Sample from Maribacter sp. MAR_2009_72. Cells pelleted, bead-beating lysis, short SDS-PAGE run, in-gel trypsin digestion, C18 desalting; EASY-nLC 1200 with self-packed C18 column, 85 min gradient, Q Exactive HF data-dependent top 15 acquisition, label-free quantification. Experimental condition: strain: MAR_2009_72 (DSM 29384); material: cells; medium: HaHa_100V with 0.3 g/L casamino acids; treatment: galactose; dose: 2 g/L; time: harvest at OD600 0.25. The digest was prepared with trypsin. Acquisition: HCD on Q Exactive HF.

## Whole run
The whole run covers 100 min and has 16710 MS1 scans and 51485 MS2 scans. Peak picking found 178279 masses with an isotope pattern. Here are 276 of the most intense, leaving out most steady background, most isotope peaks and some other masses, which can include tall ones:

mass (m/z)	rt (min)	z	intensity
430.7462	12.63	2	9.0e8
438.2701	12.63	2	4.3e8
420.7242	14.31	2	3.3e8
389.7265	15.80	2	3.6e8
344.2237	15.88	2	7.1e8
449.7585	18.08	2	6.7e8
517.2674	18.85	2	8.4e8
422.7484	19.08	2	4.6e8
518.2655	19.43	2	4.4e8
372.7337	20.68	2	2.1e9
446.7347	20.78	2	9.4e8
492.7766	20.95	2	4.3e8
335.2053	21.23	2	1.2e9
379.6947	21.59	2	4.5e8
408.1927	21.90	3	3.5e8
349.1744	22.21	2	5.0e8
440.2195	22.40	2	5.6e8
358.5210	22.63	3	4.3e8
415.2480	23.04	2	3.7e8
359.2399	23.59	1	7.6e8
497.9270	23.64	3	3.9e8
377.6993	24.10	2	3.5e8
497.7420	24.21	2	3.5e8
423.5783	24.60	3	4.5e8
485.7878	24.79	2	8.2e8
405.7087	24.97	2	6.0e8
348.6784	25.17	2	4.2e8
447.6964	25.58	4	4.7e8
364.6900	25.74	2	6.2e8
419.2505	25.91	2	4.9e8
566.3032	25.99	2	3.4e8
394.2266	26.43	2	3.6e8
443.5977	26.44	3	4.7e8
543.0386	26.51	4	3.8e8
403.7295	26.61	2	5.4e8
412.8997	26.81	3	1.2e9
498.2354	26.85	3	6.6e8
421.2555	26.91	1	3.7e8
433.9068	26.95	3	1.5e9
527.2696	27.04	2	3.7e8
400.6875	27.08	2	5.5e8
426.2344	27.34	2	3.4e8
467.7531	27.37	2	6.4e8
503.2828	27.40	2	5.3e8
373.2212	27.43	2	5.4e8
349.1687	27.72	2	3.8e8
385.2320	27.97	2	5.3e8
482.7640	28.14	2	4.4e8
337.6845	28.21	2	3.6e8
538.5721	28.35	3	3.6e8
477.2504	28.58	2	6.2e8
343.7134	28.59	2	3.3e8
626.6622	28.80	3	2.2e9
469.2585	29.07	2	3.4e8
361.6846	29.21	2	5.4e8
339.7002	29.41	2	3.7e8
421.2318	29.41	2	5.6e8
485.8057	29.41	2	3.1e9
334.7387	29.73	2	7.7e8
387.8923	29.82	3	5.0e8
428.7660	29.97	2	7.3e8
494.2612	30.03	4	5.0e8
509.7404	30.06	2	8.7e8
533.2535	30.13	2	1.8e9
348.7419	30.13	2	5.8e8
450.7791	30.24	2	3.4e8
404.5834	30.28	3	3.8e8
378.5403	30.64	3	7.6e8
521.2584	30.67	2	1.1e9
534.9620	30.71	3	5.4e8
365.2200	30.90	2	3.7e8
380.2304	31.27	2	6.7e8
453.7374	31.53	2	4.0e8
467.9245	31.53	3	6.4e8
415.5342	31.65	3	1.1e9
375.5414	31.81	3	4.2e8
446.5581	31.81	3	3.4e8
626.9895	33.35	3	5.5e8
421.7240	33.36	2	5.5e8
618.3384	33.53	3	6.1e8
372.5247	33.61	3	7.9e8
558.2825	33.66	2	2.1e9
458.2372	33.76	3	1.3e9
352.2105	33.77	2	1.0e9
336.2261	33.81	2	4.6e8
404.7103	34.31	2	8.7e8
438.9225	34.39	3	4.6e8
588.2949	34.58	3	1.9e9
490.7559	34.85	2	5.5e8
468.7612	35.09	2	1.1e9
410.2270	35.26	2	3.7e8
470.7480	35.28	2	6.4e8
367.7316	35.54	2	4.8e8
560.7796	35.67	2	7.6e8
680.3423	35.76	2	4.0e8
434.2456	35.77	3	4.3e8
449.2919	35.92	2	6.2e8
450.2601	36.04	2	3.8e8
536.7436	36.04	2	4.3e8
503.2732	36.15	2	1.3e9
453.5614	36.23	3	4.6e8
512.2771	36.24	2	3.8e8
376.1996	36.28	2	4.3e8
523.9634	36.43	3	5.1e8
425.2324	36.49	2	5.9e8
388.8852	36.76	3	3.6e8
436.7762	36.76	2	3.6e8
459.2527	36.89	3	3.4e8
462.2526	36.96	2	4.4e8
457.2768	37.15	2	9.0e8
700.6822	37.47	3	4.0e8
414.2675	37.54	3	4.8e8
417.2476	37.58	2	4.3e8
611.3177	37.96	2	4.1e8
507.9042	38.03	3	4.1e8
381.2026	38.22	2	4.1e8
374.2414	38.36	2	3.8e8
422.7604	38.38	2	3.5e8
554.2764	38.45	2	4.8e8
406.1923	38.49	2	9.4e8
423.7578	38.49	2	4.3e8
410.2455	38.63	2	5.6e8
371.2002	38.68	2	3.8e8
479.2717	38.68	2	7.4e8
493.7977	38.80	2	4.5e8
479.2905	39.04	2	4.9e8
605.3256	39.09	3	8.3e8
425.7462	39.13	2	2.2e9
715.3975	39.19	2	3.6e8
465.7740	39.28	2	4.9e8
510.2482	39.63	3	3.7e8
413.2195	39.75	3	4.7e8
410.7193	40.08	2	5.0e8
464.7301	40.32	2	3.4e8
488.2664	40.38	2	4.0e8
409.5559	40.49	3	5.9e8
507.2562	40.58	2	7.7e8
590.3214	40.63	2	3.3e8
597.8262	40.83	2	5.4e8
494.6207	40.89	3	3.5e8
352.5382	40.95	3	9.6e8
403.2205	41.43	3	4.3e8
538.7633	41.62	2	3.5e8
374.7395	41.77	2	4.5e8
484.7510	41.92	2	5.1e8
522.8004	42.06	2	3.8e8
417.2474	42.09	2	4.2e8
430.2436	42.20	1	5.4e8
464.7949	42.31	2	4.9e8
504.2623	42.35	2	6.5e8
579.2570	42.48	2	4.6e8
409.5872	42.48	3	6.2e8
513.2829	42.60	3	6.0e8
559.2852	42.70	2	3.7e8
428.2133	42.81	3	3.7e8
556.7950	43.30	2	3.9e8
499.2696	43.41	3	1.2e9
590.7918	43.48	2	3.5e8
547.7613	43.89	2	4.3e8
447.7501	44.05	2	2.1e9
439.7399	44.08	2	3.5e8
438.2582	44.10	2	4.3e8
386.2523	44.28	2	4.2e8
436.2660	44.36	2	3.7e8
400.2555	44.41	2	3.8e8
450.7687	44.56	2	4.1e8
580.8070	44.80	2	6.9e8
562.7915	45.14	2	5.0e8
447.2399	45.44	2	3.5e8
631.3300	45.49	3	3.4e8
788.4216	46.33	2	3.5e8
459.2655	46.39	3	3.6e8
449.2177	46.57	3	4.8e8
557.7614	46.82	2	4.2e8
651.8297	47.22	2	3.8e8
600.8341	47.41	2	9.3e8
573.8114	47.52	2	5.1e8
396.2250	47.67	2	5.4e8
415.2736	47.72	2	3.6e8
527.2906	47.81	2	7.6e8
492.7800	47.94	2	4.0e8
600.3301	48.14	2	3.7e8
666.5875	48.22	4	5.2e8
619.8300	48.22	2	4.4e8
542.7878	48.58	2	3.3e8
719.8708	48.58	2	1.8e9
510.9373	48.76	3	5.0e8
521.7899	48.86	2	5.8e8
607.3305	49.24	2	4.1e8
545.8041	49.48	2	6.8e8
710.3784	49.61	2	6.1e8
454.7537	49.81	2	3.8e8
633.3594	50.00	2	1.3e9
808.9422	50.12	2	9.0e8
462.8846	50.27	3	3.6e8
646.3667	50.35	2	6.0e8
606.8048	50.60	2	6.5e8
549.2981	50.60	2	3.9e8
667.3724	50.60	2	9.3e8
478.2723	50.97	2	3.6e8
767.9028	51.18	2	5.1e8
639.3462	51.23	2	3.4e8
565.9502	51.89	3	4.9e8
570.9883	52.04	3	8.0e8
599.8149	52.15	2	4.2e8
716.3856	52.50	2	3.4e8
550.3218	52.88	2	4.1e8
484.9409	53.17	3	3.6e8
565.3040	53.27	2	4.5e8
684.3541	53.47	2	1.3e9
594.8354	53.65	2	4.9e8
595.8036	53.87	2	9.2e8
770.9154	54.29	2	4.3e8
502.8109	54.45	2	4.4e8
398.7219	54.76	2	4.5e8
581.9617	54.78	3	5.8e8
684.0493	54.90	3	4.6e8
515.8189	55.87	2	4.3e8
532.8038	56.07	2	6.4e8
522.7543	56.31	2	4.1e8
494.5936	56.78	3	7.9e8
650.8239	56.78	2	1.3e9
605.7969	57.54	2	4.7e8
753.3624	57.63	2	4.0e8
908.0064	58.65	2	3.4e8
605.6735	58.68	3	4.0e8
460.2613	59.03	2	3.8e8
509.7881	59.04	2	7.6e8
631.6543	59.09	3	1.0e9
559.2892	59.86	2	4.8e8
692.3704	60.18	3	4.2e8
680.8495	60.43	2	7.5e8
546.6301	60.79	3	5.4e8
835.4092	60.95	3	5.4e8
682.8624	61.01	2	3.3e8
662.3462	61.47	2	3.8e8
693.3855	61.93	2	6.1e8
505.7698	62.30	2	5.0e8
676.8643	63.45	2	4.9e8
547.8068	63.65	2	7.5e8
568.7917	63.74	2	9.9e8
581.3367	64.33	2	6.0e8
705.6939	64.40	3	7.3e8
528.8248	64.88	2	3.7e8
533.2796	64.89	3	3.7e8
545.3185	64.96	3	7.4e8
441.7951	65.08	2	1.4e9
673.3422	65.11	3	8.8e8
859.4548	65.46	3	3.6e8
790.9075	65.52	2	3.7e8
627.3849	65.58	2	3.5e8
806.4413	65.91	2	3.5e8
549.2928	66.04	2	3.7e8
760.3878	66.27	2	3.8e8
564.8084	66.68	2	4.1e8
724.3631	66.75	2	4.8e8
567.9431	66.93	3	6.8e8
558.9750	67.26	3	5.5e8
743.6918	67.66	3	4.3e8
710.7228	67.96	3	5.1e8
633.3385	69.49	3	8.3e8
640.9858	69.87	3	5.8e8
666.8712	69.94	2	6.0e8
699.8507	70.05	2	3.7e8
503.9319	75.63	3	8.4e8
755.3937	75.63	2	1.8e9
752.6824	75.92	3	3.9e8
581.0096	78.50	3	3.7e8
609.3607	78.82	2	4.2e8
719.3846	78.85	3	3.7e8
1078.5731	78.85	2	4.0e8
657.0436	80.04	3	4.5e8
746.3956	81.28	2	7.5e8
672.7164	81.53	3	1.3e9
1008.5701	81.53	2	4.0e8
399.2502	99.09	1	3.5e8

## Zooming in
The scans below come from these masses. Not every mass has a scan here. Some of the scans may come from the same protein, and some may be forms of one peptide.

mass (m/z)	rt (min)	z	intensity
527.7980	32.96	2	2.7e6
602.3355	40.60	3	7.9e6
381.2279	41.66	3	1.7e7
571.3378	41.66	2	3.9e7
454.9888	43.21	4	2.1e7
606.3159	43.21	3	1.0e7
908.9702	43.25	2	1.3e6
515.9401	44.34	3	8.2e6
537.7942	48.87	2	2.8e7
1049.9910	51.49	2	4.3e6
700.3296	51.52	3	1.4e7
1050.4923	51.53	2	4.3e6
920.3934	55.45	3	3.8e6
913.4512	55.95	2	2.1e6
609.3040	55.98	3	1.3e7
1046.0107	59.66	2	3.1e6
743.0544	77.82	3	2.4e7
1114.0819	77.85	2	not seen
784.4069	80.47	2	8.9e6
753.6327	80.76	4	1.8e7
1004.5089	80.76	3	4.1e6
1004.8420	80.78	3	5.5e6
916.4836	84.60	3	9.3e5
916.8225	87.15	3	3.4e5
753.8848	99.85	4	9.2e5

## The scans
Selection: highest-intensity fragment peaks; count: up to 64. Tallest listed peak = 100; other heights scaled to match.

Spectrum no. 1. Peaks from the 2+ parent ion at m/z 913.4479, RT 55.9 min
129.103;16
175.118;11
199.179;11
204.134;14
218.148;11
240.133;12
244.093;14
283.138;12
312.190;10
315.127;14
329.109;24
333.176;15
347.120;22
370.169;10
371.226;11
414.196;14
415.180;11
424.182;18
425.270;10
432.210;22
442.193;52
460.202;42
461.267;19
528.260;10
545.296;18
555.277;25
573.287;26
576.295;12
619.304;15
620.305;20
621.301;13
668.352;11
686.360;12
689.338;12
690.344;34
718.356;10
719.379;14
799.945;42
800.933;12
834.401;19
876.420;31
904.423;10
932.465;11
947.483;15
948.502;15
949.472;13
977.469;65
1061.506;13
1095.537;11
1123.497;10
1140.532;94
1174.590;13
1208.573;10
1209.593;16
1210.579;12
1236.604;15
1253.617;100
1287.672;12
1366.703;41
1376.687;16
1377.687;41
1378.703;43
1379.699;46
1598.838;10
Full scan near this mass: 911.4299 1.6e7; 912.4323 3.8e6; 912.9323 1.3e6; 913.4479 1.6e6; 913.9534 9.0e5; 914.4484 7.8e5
Putative peptide: SDGSLILYTWNDKEGK
Confidence: 0.99
Competing matches: nothing close
Fragment assignments:
ion	m/z
y10	1253.617
y9	1140.532
y8	977.469
b5-H2O	442.193
b5	460.202
y11	1366.703
y6	690.344
y7	876.420
b6	573.287
b6-H2O	555.277
b4-H2O	329.109
a5	432.210
b4	347.120
y4	461.267
a6	545.296
y1-H2O	129.103
y3	333.176
y10-NH3	1236.604
y2	204.134
y5	576.295
b9-H2O	932.465
int(GSLI)	371.226
b7-H2O	668.352
y9-NH3	1123.497

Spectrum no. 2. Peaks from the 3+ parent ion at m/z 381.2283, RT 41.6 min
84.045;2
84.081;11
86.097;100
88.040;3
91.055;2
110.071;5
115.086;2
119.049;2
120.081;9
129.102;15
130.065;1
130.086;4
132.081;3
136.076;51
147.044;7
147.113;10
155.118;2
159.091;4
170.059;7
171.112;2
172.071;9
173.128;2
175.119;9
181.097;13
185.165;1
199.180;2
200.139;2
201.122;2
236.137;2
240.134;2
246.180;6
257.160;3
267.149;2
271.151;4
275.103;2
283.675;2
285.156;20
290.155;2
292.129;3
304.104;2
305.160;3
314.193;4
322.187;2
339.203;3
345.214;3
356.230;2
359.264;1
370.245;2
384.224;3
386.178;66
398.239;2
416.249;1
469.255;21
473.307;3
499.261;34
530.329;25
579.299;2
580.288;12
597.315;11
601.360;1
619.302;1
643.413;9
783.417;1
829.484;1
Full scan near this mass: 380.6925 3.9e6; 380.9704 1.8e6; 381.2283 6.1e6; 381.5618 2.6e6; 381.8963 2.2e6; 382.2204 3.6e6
Putative peptide: RNDLIGNLVK
Confidence: 0.99
Competing matches: nothing close
Fragment assignments:
ion	m/z
Imm-L/I	86.097
b3	386.178
b4	499.261
y5	530.329
int(IGN)	285.156
y1-H2O	129.102
Imm-K-NH3	84.081
y1	147.113
int(GN)	172.071
y6	643.413
y2	246.180
y1-NH3	130.086
b2	271.151
int(GNLV)	384.224
Imm-D	88.040
y4	473.307
int(LIGN)	398.239
int(IG)	171.112
y3	359.264
b7	783.417

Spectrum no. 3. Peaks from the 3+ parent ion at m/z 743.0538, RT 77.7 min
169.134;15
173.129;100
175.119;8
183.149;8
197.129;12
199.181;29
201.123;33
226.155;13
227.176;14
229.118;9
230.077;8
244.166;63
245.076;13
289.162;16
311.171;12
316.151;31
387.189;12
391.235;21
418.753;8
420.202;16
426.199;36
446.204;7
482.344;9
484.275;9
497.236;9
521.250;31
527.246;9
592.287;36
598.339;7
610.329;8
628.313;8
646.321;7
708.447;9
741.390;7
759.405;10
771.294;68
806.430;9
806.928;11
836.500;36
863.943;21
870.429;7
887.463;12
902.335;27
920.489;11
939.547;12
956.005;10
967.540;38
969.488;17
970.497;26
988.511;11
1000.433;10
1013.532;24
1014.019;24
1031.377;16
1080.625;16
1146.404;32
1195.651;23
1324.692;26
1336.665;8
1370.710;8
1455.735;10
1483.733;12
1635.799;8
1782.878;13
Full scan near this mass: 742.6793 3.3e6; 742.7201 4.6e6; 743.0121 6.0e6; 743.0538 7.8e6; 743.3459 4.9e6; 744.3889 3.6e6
Putative peptide: SLDAIDQLGVYRDEFIFPK at M+1
Confidence: 0.90
Competing matches: nothing close
Fragment assignments:
ion	m/z
a2	173.129
y2	244.166
b2	201.123
b3	316.151
y14^2+	863.943
y3	391.235
y2-H2O	226.155
b4	387.189
y15^2+	920.489
y13^2+ iso1	806.928
y16^2+	956.005
y13^2+	806.430
y11	1370.710

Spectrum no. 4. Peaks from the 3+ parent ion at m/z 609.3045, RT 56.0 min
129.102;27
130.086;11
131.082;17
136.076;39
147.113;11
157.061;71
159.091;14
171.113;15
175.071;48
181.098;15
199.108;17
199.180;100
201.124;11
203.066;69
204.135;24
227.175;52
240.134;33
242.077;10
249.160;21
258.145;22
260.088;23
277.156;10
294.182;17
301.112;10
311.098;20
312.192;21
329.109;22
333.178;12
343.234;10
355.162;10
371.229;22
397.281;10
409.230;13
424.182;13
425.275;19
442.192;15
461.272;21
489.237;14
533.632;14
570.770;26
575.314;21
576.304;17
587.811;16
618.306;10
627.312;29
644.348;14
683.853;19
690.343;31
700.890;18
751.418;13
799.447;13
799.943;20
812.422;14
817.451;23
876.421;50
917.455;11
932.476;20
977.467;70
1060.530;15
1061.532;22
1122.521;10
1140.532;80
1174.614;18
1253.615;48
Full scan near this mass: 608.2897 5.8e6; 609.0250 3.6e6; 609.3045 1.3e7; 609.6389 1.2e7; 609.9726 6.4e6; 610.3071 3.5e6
The same neutral mass as scan 1, in a different charge state and at about the same time. Shared peaks include that scan's y3, y4, y5, y6, y7, y8, y9 and y10.
Putative peptide: SDGSLILYTWNDKEGK
Confidence: 0.99
Competing matches: nothing close
Fragment assignments:
ion	m/z
int(LI-CO)	199.180
y9	1140.532
y8	977.467
b2	203.066
int(LI)	227.175
y7	876.421
y10	1253.615
a2	175.071
Imm-Y	136.076
int(KE-H2O)	240.134
y6	690.343
y10^2+	627.312
y1-H2O	129.102
y9^2+	570.770
y2	204.135
b3	260.088
int(GSLI)	371.229
b4-H2O	329.109
int(KE)	258.145
y4	461.272
int(LY-CO)	249.160
b9-H2O	932.476
y11^2+	683.853
y5	576.304
b5-H2O	442.192
y8^2+	489.237
y14^2+	812.422
Imm-W	159.091
y3	333.178
y1-NH3	130.086
int(SL)	201.124
y1	147.113
y9-H2O	1122.521
b3-H2O	242.077
y10-H2O^2+	618.306
int(LY)	277.156

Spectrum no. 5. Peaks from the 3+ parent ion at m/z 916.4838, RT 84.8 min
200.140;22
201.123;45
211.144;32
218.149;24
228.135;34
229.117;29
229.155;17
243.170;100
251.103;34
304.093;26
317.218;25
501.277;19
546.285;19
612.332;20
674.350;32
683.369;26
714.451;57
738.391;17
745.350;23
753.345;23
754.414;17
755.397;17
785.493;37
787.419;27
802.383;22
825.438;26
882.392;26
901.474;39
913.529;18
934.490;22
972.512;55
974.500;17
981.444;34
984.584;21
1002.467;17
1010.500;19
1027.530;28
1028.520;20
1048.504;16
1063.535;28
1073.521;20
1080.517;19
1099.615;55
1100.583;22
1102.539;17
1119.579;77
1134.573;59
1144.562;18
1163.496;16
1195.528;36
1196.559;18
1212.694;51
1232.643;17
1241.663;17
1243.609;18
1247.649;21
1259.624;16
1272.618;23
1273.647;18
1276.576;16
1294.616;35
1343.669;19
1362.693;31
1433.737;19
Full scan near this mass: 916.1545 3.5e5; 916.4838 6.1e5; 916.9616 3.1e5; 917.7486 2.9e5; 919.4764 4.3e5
Putative peptide: AAIEQVAAAQGFDYVIDAQAGGGLIVAK at M+1
Confidence: 0.90
Competing matches: nothing close
Fragment assignments:
ion	m/z
y8	714.451
y12	1099.615
y13	1212.694
y2-NH3	201.123
y9	785.493
int(GGL)	228.135
b9	825.438
b7	683.369
y3	317.218
y2	218.149
b13	1272.618
y2-H2O	200.140
y11	984.584
b6	612.332
y10	913.529
b8	754.414

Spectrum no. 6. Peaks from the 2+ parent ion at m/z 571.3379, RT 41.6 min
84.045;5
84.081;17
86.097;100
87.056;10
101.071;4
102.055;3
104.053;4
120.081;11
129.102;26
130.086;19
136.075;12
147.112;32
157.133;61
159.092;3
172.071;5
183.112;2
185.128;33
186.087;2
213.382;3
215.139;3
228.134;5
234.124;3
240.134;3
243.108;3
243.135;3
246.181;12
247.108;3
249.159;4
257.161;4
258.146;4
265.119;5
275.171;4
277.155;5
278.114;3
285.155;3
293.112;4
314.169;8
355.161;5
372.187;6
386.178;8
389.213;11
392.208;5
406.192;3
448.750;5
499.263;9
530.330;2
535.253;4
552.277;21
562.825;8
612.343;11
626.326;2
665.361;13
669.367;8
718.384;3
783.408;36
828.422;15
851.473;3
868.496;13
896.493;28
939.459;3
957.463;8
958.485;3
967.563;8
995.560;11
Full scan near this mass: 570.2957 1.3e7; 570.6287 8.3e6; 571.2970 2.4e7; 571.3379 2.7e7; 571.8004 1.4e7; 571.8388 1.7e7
Same neutral mass as scan 2, in a different charge state and at about the same time. Shared peaks include that scan's b3, b4, b7, y1, y2 and y5.
Putative peptide: RNDLIGNLVK
Confidence: 0.99
Competing matches: nothing close
Fragment assignments:
ion	m/z
Imm-L/I	86.097
b7	783.408
y1	147.112
b8	896.493
y1-H2O	129.102
y1-NH3	130.086
Imm-K-NH3	84.081
a8	868.496
y2	246.181
b9	995.560
b5	612.343
Imm-N	87.056
b4	499.263
y9-H2O	967.563
precursor-NH3^2+	562.825
b3	386.178
b6	669.367
int(GN)	172.071
b7^2+	392.208
b8^2+	448.750
int(NL)	228.134
int(IGN)	285.155
y5	530.330
Apparently also in the isolation window: ALEYLYNQK, 2+, precursor 571.30. Ions: b2 185.128, y2 275.171, b3 314.169, y3 389.213, y4 552.277, y5 665.361, y6 828.422, y7 957.463

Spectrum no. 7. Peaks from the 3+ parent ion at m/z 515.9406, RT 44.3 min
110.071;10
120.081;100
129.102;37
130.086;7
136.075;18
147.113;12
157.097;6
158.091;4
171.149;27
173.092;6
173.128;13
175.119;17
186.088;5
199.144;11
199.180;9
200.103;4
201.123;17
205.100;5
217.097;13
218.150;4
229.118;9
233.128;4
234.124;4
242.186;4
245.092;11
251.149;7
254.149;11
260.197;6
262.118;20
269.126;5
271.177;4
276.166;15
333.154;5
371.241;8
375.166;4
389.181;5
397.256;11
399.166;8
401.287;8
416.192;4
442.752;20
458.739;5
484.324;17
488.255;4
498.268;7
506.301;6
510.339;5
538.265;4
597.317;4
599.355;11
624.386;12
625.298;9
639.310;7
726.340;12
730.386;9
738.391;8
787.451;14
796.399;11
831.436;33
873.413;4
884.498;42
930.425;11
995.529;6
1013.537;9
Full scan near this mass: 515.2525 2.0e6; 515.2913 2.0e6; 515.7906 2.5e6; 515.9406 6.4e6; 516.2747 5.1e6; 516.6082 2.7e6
Putative peptide: FNATVEPYNLHIK
Confidence: 0.99
Competing matches: nothing close
Fragment assignments:
ion	m/z
Imm-F	120.081
y7	884.498
y1-H2O	129.102
y7^2+	442.752
b2	262.118
Imm-Y	136.075
int(TV)	201.123
y6	787.451
int(TV-CO)	173.128
y1	147.113
y5	624.386
y3	397.256
b2-NH3	245.092
Imm-H	110.071
int(VE)	229.118
y8	1013.537
int(PYNLHI)	738.391
y1-NH3	130.086
int(LH)	251.149
y8-H2O^2+	498.268
y2	260.197
y8-H2O	995.529
int(AT)	173.092
y4	510.339
int(NA)	186.088
b3	333.154
int(NA-CO)	158.091
b4-H2O	416.192
int(PYN)	375.166
y2-H2O	242.186
a2	234.124
Apparently also in the isolation window: VGFSTFDTR, 2+, precursor 515.25. Ions: b2 157.097, y1 175.119, y2 276.166, y4 538.265, b6 639.310, y6 726.340, y7 873.413, y8 930.425

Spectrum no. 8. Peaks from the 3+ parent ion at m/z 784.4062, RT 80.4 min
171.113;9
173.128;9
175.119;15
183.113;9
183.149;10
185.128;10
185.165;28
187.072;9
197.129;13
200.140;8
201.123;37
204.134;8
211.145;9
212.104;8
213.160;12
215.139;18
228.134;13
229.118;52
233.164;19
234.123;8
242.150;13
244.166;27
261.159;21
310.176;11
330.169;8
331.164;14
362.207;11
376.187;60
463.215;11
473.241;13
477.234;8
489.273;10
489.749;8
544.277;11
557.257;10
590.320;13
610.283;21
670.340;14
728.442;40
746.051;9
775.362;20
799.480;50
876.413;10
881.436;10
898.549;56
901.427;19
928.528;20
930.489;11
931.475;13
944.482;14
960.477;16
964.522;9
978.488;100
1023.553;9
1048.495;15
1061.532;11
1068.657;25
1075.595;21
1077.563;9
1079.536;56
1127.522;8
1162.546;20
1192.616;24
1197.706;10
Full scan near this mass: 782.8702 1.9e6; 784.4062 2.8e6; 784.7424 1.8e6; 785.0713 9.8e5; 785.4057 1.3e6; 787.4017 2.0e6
Putative peptide: KFPNSILAGFLNFDELAYYK at M+1
Confidence: 0.90
Competing matches: nothing close
Fragment assignments:
ion	m/z
b10	1075.595
y9	1162.546
b9	928.528
y7	901.427
y8	1048.495
y3	473.241
y2	310.176
b17-H2O^2+	930.489
y4	544.277

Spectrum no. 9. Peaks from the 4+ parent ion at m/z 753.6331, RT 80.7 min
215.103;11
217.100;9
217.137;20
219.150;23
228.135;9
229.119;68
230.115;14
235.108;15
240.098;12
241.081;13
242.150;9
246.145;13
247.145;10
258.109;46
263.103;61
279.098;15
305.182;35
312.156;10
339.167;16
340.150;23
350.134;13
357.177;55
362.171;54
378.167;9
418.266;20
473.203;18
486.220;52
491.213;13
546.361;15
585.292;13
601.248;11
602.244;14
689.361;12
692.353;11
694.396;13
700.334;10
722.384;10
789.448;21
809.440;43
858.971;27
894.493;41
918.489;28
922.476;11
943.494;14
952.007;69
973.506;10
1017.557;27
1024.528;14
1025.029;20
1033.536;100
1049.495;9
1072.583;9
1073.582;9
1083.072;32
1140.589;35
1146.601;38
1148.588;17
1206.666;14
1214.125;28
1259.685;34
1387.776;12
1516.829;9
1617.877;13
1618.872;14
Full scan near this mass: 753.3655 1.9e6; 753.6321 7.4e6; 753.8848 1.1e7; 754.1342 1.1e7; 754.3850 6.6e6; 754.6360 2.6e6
Putative peptide: DLQEVFDVYDAVTEKIEVENEKITGK
Confidence: 0.99
Competing matches: nothing close
Fragment assignments:
ion	m/z
y18^2+	1033.536
y17^2+	952.007
b2	229.119
int(FD)	263.103
b3	357.177
int(VFD)	362.171
b4	486.220
int(QE)	258.109
y14^2+	809.440
y16^2+	894.493
y10	1146.601
y3	305.182
y20^2+	1140.589
y11	1259.685
y19^2+	1083.072
y21^2+	1214.125
y8	918.489
y9	1017.557
y15^2+	858.971
b3-NH3	340.150
int(VF-CO)	219.150
y7	789.448
y18-NH3^2+	1025.029
y4	418.266
b3-H2O	339.167
y5	546.361
int(FD-CO)	235.108
int(YD)	279.098
y18-H2O^2+	1024.528
int(QE-CO)	230.115
y17-NH3^2+	943.494
y14 iso1	1618.872
int(YDA)	350.134
b5	585.292
y14	1617.877
int(EVFD)	491.213
y12^2+	694.396
y18^3+	689.361
int(QE-H2O)	240.098
y12	1387.776
int(DV)	215.103
int(VF)	247.145
y19^3+	722.384
int(DVY)	378.167
int(LQ)	242.150
y13	1516.829

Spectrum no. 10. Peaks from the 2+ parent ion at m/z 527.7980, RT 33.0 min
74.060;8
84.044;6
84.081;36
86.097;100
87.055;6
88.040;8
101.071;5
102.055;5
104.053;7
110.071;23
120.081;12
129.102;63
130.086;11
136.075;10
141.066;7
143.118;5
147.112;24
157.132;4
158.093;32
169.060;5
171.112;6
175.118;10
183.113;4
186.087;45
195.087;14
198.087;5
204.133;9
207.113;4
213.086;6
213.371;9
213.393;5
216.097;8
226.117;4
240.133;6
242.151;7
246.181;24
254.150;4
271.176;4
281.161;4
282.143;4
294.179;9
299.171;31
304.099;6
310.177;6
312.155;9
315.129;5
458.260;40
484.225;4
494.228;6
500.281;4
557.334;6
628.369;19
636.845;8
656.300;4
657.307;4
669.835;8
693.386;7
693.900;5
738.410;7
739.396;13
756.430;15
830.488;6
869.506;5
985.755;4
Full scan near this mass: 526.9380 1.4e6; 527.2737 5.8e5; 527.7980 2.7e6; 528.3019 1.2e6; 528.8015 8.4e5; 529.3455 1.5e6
Putative peptide: NAIQAVPDVK
Confidence: 0.99
Competing matches: nothing close
Fragment assignments:
ion	m/z
Imm-L/I	86.097
y1-H2O	129.102
b2	186.087
y4	458.260
Imm-K-NH3	84.081
a2	158.093
b3	299.171
y2	246.181
y1	147.112
y6	628.369
y7	756.430
y7-NH3	739.396
y1-NH3	130.086
int(VPD)	312.155
Imm-D	88.040
int(IQ)	242.151
y7-H2O	738.410
int(PD)	213.086
int(AV)	171.112
a1	87.055
Imm-Q-NH3	84.044
y5	557.334
b2-NH3	169.060
int(AV-CO)	143.118
Imm-Q	101.071
y8	869.506
a3	271.176
b3-H2O	281.161
b3-NH3	282.143

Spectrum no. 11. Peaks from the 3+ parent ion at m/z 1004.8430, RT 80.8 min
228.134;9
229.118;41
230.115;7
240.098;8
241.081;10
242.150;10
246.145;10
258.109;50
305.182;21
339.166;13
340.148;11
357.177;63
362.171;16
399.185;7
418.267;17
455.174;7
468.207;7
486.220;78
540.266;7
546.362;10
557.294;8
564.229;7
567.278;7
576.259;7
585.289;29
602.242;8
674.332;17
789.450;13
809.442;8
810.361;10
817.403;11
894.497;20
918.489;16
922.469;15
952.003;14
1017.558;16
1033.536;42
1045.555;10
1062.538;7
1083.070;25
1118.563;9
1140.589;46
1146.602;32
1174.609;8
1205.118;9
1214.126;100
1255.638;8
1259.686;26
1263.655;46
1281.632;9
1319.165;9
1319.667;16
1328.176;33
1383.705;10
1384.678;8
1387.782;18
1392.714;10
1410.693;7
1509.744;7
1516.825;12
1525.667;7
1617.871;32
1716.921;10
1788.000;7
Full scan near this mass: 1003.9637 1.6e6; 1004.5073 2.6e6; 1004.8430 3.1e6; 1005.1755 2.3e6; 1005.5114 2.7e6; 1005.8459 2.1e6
Putative peptide: DLQEVFDVYDAVTEKIEVENEKITGK at M+1
Confidence: 0.99
Competing matches: nothing close
Fragment assignments:
ion	m/z
y21^2+	1214.126
b4	486.220
b3	357.177
int(QE)	258.109
y20^2+	1140.589
y22^2+	1263.655
y18^2+	1033.536
b2	229.118
y23^2+	1328.176
y10	1146.602
y14	1617.871
b5	585.289
y11	1259.686
y19^2+	1083.070
y3	305.182
y16^2+	894.497
y12	1387.782
y4	418.267
y8	918.489
y9	1017.558
y23-NH3^2+	1319.667
int(VFD)	362.171
y17^2+	952.003
y7	789.450
b3-H2O	339.166
y13	1516.825
b3-NH3	340.148
int(LQ)	242.150
y5	546.362
y21-H2O^2+	1205.118
y23-H2O^2+	1319.165
y14^2+	809.442
int(QE-H2O)	240.098
a5	557.294
b4-H2O	468.207
b5-H2O	567.278
int(QE-CO)	230.115

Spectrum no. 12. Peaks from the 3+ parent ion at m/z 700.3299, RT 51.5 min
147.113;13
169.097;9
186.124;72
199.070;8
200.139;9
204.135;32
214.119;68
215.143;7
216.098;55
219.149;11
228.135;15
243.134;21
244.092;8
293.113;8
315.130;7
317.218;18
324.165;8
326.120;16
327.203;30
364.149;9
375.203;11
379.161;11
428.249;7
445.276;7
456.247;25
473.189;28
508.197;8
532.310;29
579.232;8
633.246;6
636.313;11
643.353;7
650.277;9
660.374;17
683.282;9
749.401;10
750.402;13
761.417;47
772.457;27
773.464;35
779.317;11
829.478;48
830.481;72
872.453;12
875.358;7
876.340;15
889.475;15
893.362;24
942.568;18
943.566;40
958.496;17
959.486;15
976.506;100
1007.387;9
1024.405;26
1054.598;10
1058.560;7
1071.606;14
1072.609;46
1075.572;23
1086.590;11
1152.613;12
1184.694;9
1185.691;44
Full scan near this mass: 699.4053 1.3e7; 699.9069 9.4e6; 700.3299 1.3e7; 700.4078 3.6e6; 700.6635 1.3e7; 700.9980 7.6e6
Putative peptide: TNYEAAENMVSQTQSQLGK
Confidence: 0.99
Competing matches: nothing close
Fragment assignments:
ion	m/z
y9	976.506
y2-H2O	186.124
b2	216.098
y7	761.417
y2	204.135
y5	532.310
b9	1024.405
b8	893.362
y10	1075.572
y3	317.218
y6	660.374
y9-H2O	958.496
y8	889.475
y9-NH3	959.486
b8-NH3	876.340
y1	147.113
y8-NH3	872.453
b3	379.161
b7	779.317
int(YEA)	364.149
b9-NH3	1007.387
b6	650.277
int(YE)	293.113
b2-NH3	199.070
int(EN)	244.092
y4-NH3	428.249
y4	445.276
int(AEN)	315.130
b8-H2O	875.358
b6-NH3	633.246
Apparently also in the isolation window: NVIEIGPGTGVLTK, 2+, precursor 699.41. Ions: b2 214.119, b3 327.203, b4 456.247, y8 772.457, y9 829.478, y10 942.568, y11 1071.606, y12 1184.694

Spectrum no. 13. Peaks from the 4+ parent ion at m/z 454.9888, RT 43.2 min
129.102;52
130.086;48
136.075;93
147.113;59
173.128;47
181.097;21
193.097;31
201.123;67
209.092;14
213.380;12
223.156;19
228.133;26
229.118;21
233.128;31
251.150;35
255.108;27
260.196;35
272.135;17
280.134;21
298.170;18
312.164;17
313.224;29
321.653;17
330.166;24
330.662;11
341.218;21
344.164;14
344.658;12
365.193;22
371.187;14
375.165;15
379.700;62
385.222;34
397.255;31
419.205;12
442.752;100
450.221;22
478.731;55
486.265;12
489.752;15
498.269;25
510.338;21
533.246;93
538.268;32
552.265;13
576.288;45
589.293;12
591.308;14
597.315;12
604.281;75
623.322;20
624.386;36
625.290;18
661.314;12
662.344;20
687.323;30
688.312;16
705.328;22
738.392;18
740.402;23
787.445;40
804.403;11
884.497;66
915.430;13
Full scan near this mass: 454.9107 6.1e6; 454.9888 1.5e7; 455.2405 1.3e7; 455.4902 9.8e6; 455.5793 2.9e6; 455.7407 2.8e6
Against scan 7, this peptide measures about 271.13 Da heavier. Recurring here: scan 7's y1, y2, y3, y4, y5, y6, y7 and y7^2+. Moved by the same mass: scan 7's b2 to 533.246 (b4 here), b3 to 604.281 (b5 here).
Putative peptide: DRFNATVEPYNLHIK
Confidence: 0.99
Competing matches: nothing close
Fragment assignments:
ion	m/z
y7^2+	442.752
b4	533.246
Imm-Y	136.075
b5	604.281
int(TV)	201.123
y7	884.497
y1	147.113
y1-H2O	129.102
y1-NH3	130.086
int(TV-CO)	173.128
a5	576.288
y6	787.445
y5	624.386
y2	260.196
int(LH)	251.150
y3	397.255
b6-H2O	687.323
b2-NH3	255.108
int(NL)	228.133
y8-H2O^2+	498.269
int(TVE)	330.166
b6	705.328
int(NLH)	365.193
int(VE)	229.118
y4	510.338
int(LH-CO)	223.156
int(PYNLHI)	738.392
b2	272.135
int(PYN)	375.165
b6-H2O^2+	344.164
b8-H2O	915.430
b6-NH3^2+	344.658
b3	419.205
b7	804.403

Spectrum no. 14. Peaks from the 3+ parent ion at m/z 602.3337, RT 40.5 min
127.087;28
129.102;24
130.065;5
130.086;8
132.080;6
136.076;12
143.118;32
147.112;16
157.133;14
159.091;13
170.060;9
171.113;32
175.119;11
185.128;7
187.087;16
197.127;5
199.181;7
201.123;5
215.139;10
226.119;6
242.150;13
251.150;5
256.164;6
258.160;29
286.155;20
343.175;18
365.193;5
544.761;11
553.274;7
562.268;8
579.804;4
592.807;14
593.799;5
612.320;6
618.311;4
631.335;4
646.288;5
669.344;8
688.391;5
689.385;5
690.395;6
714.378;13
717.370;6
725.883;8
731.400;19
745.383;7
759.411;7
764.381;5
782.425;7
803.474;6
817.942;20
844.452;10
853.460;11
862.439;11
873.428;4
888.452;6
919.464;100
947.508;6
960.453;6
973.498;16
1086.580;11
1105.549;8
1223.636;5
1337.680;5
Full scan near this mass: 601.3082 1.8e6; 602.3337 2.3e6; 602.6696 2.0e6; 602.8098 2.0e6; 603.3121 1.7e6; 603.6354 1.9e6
Putative peptide: VAAIINHLEVNEQQVK
Confidence: 0.99
Competing matches: nothing close
Fragment assignments:
ion	m/z
b2	171.113
a2	143.118
y1-H2O	129.102
y14^2+	817.942
y8	973.498
y1	147.112
b3	242.150
y15^2+	853.460
y9	1086.580
y7	844.452
y12^2+	725.883
y1-NH3	130.086
y11^2+	669.344
y6	745.383
y13^2+	782.425
int(AAI)	256.164
y10^2+	612.320
y12-NH3^2+	717.370
y11	1337.680
int(INH)	365.193
y10	1223.636
y5	631.335

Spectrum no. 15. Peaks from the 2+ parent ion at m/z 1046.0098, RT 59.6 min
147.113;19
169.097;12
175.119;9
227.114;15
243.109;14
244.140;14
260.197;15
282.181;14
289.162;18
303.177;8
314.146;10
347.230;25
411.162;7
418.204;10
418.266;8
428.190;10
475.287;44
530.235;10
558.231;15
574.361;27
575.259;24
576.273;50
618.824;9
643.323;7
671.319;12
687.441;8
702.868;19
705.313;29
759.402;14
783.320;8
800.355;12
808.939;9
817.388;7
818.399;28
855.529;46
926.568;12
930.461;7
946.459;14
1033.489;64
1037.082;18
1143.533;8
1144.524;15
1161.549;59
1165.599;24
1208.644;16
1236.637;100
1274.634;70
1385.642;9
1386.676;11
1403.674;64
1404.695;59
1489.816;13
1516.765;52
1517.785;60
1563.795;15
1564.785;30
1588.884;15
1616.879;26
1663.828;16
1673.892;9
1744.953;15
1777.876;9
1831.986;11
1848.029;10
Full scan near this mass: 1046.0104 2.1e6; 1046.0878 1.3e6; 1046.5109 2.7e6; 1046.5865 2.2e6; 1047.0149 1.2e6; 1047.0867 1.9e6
Putative peptide: ANQNFLELQSQLEGTENR
Confidence: 0.99
Competing matches: nothing close
Fragment assignments:
ion	m/z
y11	1274.634
y9	1033.489
y12	1403.674
y10	1161.549
y13	1516.765
y5	576.273
y6	705.313
y7	818.399
b5	575.259
y2	289.162
y14	1663.828
b5-NH3	558.231
y10-NH3	1144.524
y8	946.459
int(NQ)	243.109
b6-NH3	671.319
b7-NH3	800.355
y3	418.204
b3	314.146
b4	428.190
y1	175.119
y15	1777.876
y10-H2O	1143.533
b8	930.461
b4-NH3	411.162
b7	817.388

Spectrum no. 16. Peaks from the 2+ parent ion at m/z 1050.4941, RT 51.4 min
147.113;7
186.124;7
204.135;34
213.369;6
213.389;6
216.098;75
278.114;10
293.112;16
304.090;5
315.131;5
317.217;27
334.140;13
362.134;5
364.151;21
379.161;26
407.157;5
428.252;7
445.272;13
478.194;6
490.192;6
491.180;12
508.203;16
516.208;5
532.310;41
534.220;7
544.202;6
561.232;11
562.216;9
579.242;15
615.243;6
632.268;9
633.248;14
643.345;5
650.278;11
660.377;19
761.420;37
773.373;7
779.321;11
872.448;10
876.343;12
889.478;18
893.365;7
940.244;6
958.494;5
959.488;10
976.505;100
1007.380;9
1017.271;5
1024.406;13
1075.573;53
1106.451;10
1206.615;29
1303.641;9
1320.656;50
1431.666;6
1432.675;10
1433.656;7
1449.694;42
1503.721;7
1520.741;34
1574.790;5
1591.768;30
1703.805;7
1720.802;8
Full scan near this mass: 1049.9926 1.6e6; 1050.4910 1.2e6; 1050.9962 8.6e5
Putative peptide: TNYEAAENMVSQTQSQLGK at M+1
Confidence: 0.99
Competing matches: nothing close
Fragment assignments:
ion	m/z
y9	976.505
b2	216.098
y10	1075.573
y12	1320.656
y13	1449.694
y5	532.310
y7	761.420
y2	204.135
y14	1520.741
y15	1591.768
y11	1206.615
y3	317.217
b3	379.161
int(YEA)	364.151
y8	889.478
b4	508.203
int(YE)	293.112
b5	579.242
b6-NH3	633.248
y4	445.272
b9	1024.406
b4-NH3	491.180
b8-NH3	876.343
b6	650.278
b5-H2O	561.232
b7	779.321
y13-NH3	1432.675
y8-NH3	872.448
b10-NH3	1106.451
int(NY)	278.114
y9-NH3	959.488
b5-NH3	562.216
b6-H2O	632.268
y12-NH3	1303.641
b9-NH3	1007.380
y16	1720.802
y2-H2O	186.124
y4-NH3	428.252
y14-NH3	1503.721
y16-NH3	1703.805
y1	147.113
b8	893.365
b4-H2O	490.192
int(NYEA)	478.194
y9-H2O	958.494
y6-NH3	643.345
int(NYE)	407.157
b3-NH3	362.134
int(AEN)	315.131

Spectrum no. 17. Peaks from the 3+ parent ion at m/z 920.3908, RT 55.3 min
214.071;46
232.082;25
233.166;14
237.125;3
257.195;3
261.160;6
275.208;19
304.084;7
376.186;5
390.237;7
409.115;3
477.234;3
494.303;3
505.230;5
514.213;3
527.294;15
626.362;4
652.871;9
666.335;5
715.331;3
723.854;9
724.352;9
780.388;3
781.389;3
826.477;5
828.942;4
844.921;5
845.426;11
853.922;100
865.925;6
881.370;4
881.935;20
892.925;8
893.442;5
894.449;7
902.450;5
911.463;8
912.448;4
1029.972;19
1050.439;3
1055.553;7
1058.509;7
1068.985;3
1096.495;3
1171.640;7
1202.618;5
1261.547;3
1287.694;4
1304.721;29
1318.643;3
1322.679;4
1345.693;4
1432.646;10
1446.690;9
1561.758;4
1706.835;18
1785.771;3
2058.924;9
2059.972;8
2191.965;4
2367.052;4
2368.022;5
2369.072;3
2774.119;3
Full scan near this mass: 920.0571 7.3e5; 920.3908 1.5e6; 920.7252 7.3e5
Putative peptide: unknown

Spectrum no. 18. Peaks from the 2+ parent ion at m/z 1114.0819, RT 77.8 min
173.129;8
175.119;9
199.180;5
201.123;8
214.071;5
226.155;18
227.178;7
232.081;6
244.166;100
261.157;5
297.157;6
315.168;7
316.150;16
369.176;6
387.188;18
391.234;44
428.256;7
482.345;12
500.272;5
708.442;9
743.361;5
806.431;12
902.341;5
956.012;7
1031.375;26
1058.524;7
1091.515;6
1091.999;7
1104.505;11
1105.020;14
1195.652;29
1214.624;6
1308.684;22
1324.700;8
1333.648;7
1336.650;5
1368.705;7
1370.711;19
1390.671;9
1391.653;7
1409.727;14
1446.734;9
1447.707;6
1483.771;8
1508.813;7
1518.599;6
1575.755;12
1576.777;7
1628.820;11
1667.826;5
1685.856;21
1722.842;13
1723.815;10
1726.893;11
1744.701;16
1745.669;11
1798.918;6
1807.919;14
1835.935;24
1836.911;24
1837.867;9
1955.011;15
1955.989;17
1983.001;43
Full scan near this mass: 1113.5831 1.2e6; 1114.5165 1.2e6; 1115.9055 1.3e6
Putative peptide: SLDAIDQLGVYRDEFIFPK at M+1
Confidence: 0.99
Competing matches: nothing close
Fragment assignments:
ion	m/z
y2	244.166
y3	391.234
b17	1983.001
b16	1835.935
y11	1370.711
y2-H2O	226.155
b4	387.188
b3	316.150
a16	1807.919
b15	1722.842
b14	1575.755
y13^2+	806.431
y14	1726.893
b13	1446.734
y12	1483.771
a2	173.129
b2	201.123
y16^2+	956.012
y9	1214.624
b4-H2O	369.176
b5	500.272
b7	743.361

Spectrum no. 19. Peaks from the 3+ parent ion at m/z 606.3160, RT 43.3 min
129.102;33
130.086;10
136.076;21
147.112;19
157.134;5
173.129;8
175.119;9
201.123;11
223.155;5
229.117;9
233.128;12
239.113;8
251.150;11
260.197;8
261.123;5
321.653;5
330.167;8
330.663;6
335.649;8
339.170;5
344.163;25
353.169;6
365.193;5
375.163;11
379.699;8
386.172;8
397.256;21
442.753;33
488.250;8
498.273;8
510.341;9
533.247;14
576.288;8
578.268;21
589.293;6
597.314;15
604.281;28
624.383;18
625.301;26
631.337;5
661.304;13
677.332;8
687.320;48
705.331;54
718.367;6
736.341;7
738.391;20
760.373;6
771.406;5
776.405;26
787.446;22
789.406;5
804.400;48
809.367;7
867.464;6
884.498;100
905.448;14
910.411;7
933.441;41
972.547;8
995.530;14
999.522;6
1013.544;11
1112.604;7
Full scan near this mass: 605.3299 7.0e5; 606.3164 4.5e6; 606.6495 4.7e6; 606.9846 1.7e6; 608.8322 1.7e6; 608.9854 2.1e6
Same neutral mass as scan 13, in a different charge state and at about the same time. Recurring here: scan 13's y1, y2, y3, y4, y5, y6, y7 and y7^2+.
Putative peptide: DRFNATVEPYNLHIK
Confidence: 0.99
Competing matches: nothing close
Fragment assignments:
ion	m/z
y7	884.498
b6	705.331
b6-H2O	687.320
b7	804.400
b8	933.441
y1-H2O	129.102
y7^2+	442.753
b5	604.281
a7	776.405
b6-H2O^2+	344.163
y6	787.446
Imm-Y	136.076
y3	397.256
int(PYNLHI)	738.391
y1	147.112
y5	624.383
b4	533.247
y8-H2O	995.530
a8	905.448
int(PY-CO)	233.128
y8	1013.544
int(LH)	251.150
int(PYN)	375.163
int(TV)	201.123
y1-NH3	130.086
y4	510.341
int(VE)	229.117
a5	576.288
a6	677.332
y2	260.197
int(TV-CO)	173.129
int(TVE)	330.167
y8-H2O^2+	498.273
int(PYNL)	488.250
y9	1112.604
y7-NH3	867.464
b6^2+	353.169
int(PY)	261.123
int(NLH)	365.193
int(LH-CO)	223.155

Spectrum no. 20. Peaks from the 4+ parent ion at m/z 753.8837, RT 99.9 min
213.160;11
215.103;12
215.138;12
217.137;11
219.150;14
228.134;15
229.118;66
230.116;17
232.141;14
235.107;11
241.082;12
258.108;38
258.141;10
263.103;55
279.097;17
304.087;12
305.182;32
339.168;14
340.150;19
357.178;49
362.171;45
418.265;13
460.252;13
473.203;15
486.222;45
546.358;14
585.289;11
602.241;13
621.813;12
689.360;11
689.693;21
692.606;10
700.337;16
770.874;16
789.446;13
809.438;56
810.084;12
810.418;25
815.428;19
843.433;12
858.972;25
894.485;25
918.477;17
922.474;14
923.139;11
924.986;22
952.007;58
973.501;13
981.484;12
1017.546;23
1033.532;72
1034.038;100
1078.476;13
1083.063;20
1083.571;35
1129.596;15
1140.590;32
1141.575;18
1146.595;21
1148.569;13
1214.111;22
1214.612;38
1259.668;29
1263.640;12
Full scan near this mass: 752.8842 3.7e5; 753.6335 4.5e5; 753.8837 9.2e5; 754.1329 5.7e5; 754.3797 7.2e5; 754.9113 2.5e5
Putative peptide: DLQEVFDVYDAVTEKIEVENEKITGK at M+1
Confidence: 0.99
Competing matches: nothing close
Fragment assignments:
ion	m/z
y18^2+ iso1	1034.038
y18^2+	1033.532
b2	229.118
y17^2+	952.007
y14^2+	809.438
int(FD)	263.103
b3	357.178
b4	486.222
int(VFD)	362.171
y21^2+ iso1	1214.612
int(QE)	258.108
y19^2+ iso1	1083.571
y20^2+	1140.590
y3	305.182
y11	1259.668
y16^2+	894.485
y15^2+	858.972
y9	1017.546
y21^2+	1214.111
y18^3+ iso1	689.693
y10	1146.595
y19^2+	1083.063
b3-NH3	340.150
y8	918.477
int(YD)	279.097
y10-NH3	1129.596
b3-H2O	339.168
y5	546.358
y4	418.265
y7	789.446
int(DV)	215.103
y22^2+	1263.640
int(IT)	215.138
int(FD-CO)	235.107
y18^3+	689.360
b5	585.289

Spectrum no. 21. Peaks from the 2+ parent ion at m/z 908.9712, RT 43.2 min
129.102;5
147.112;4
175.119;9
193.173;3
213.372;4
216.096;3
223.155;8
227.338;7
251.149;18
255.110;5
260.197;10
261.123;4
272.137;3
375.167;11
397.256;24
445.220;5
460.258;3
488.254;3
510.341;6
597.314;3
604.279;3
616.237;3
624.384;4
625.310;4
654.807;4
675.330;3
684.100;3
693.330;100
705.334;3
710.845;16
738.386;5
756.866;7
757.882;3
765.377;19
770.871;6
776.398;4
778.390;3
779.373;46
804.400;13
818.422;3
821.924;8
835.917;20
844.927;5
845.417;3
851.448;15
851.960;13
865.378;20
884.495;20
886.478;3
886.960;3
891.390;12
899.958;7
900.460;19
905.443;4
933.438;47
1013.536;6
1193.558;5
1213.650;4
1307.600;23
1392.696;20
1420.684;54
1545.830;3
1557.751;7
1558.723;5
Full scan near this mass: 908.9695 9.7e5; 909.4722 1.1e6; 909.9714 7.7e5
The same neutral mass as scan 19, in a different charge state and at about the same time. Recurring here: scan 19's b8, y1, y2, y3, y4, y5, y7 and y8.
Putative peptide: DRFNATVEPYNLHIK
Confidence: 0.99
Competing matches: nothing close
Fragment assignments:
ion	m/z
b12	1420.684
b8	933.438
b13^2+	779.373
y3	397.256
b11	1307.600
y7	884.495
b14^2+	835.917
a12	1392.696
precursor-NH3^2+	900.460
int(LH)	251.149
b12^2+	710.845
y14^2+	851.448
b7	804.400
int(PYN)	375.167
y2	260.197
int(LH-CO)	223.155
precursor-H2O^2+	899.958
b13	1557.751
y4	510.341
b13-NH3^2+	770.871
y8	1013.536
b10	1193.558
y1-H2O	129.102
b2-NH3	255.110
y5	624.384
y10	1213.650
int(PYNLH)	625.310
y1	147.112
int(PY)	261.123
a8	905.443
y13	1545.830
b5	604.279
b2	272.137
int(PYNL)	488.254
b6	705.334

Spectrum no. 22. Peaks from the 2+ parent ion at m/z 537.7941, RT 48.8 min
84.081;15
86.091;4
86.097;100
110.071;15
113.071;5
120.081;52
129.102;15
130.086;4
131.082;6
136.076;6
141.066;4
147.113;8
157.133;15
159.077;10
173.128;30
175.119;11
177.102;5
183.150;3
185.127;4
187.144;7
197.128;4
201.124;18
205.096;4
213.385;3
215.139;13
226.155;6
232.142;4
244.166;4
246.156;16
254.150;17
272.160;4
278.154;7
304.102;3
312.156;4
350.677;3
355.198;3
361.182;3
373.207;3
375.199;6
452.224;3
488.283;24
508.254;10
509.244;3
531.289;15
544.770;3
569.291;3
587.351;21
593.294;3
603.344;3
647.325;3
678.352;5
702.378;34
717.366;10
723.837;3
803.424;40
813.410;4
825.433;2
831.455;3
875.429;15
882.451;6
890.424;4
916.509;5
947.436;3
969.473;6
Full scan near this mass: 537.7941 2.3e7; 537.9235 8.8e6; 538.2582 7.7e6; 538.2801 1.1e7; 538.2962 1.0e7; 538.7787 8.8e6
Putative peptide: GTLTDVIEAR
Confidence: 0.99
Competing matches: nothing close
Fragment assignments:
ion	m/z
Imm-L/I	86.097
y7	803.424
y6	702.378
y4	488.283
y5	587.351
b3-H2O	254.150
y2	246.156
int(TL)	215.139
y1	175.119
b2	159.077
int(TL-CO)	187.144
a2	131.082
b9-H2O	882.451
y3	375.199
y8	916.509
a3	244.166
b3	272.160
int(TL-H2O)	197.128
b2-H2O	141.066
b4-H2O	355.198
b4	373.207
b6-H2O	569.291

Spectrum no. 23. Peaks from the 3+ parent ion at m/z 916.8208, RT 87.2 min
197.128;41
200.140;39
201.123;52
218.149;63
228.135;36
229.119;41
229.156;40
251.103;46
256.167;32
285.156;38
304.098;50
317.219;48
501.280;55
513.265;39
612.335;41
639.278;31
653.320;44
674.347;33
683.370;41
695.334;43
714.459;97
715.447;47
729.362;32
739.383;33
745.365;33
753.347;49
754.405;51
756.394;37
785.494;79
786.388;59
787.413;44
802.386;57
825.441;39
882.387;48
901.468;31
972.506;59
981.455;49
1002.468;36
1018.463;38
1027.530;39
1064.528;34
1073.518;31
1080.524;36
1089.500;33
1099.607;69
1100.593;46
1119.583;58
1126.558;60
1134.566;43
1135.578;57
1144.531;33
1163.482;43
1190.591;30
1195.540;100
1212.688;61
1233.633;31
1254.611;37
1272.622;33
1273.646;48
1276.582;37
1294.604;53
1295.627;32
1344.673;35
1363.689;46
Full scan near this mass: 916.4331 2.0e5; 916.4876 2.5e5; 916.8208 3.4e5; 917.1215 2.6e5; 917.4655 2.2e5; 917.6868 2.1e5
Putative peptide: AAIEQVAAAQGFDYVIDAQAGGGLIVAK at M+2
Confidence: 0.90
Competing matches: nothing close
Fragment assignments:
ion	m/z
y8	714.459
y9	785.494
y12	1099.607
y2	218.149
y13	1212.688
y2-NH3	201.123
b8	754.405
y3	317.219
b6	612.335
b7	683.370
y2-H2O	200.140
b9	825.441
b5	513.265
int(GGGL)	285.156
b13-H2O	1254.611
int(GGL)	228.135
b13	1272.622
b3	256.167

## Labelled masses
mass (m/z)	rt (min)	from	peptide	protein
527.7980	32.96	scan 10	NAIQAVPDVK	-
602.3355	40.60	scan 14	VAAIINHLEVNEQQVK	-
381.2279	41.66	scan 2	RNDLIGNLVK	LemA protein (A0A1H4JQM4)
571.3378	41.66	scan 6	RNDLIGNLVK	LemA protein (A0A1H4JQM4)
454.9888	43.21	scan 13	DRFNATVEPYNLHIK	LemA protein (A0A1H4JQM4)
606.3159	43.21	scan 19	DRFNATVEPYNLHIK	LemA protein (A0A1H4JQM4)
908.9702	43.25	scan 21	DRFNATVEPYNLHIK	LemA protein (A0A1H4JQM4)
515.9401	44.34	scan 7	FNATVEPYNLHIK	LemA protein (A0A1H4JQM4)
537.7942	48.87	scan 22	GTLTDVIEAR	LemA protein (A0A1H4JQM4)
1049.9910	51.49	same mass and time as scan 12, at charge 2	TNYEAAENMVSQTQSQLGK	-
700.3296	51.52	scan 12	TNYEAAENMVSQTQSQLGK	-
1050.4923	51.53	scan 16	TNYEAAENMVSQTQSQLGK at M+1	-
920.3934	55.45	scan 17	no label	-
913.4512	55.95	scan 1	SDGSLILYTWNDKEGK	-
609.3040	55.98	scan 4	SDGSLILYTWNDKEGK	-
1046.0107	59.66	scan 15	ANQNFLELQSQLEGTENR	LemA protein (A0A1H4JQM4)
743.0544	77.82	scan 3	SLDAIDQLGVYRDEFIFPK at M+1	-
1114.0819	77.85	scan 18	SLDAIDQLGVYRDEFIFPK at M+1	-
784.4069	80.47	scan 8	KFPNSILAGFLNFDELAYYK at M+1	-
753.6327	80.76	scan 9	DLQEVFDVYDAVTEKIEVENEKITGK	-
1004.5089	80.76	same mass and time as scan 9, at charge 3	DLQEVFDVYDAVTEKIEVENEKITGK	-
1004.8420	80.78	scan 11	DLQEVFDVYDAVTEKIEVENEKITGK at M+1	-
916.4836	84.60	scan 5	AAIEQVAAAQGFDYVIDAQAGGGLIVAK at M+1	-
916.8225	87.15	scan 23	AAIEQVAAAQGFDYVIDAQAGGGLIVAK at M+2	-
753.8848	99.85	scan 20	DLQEVFDVYDAVTEKIEVENEKITGK at M+1	-

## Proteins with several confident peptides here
- Scans 2, 6, 7, 13, 15, 19, 21 and 22: 5 peptides of LemA protein (SAMN05192540_0514, A0A1H4JQM4, Maribacter dokdonensis). These scans cover residues 50-59, 70-79, 126-143 and 149-163 of its 199 residues.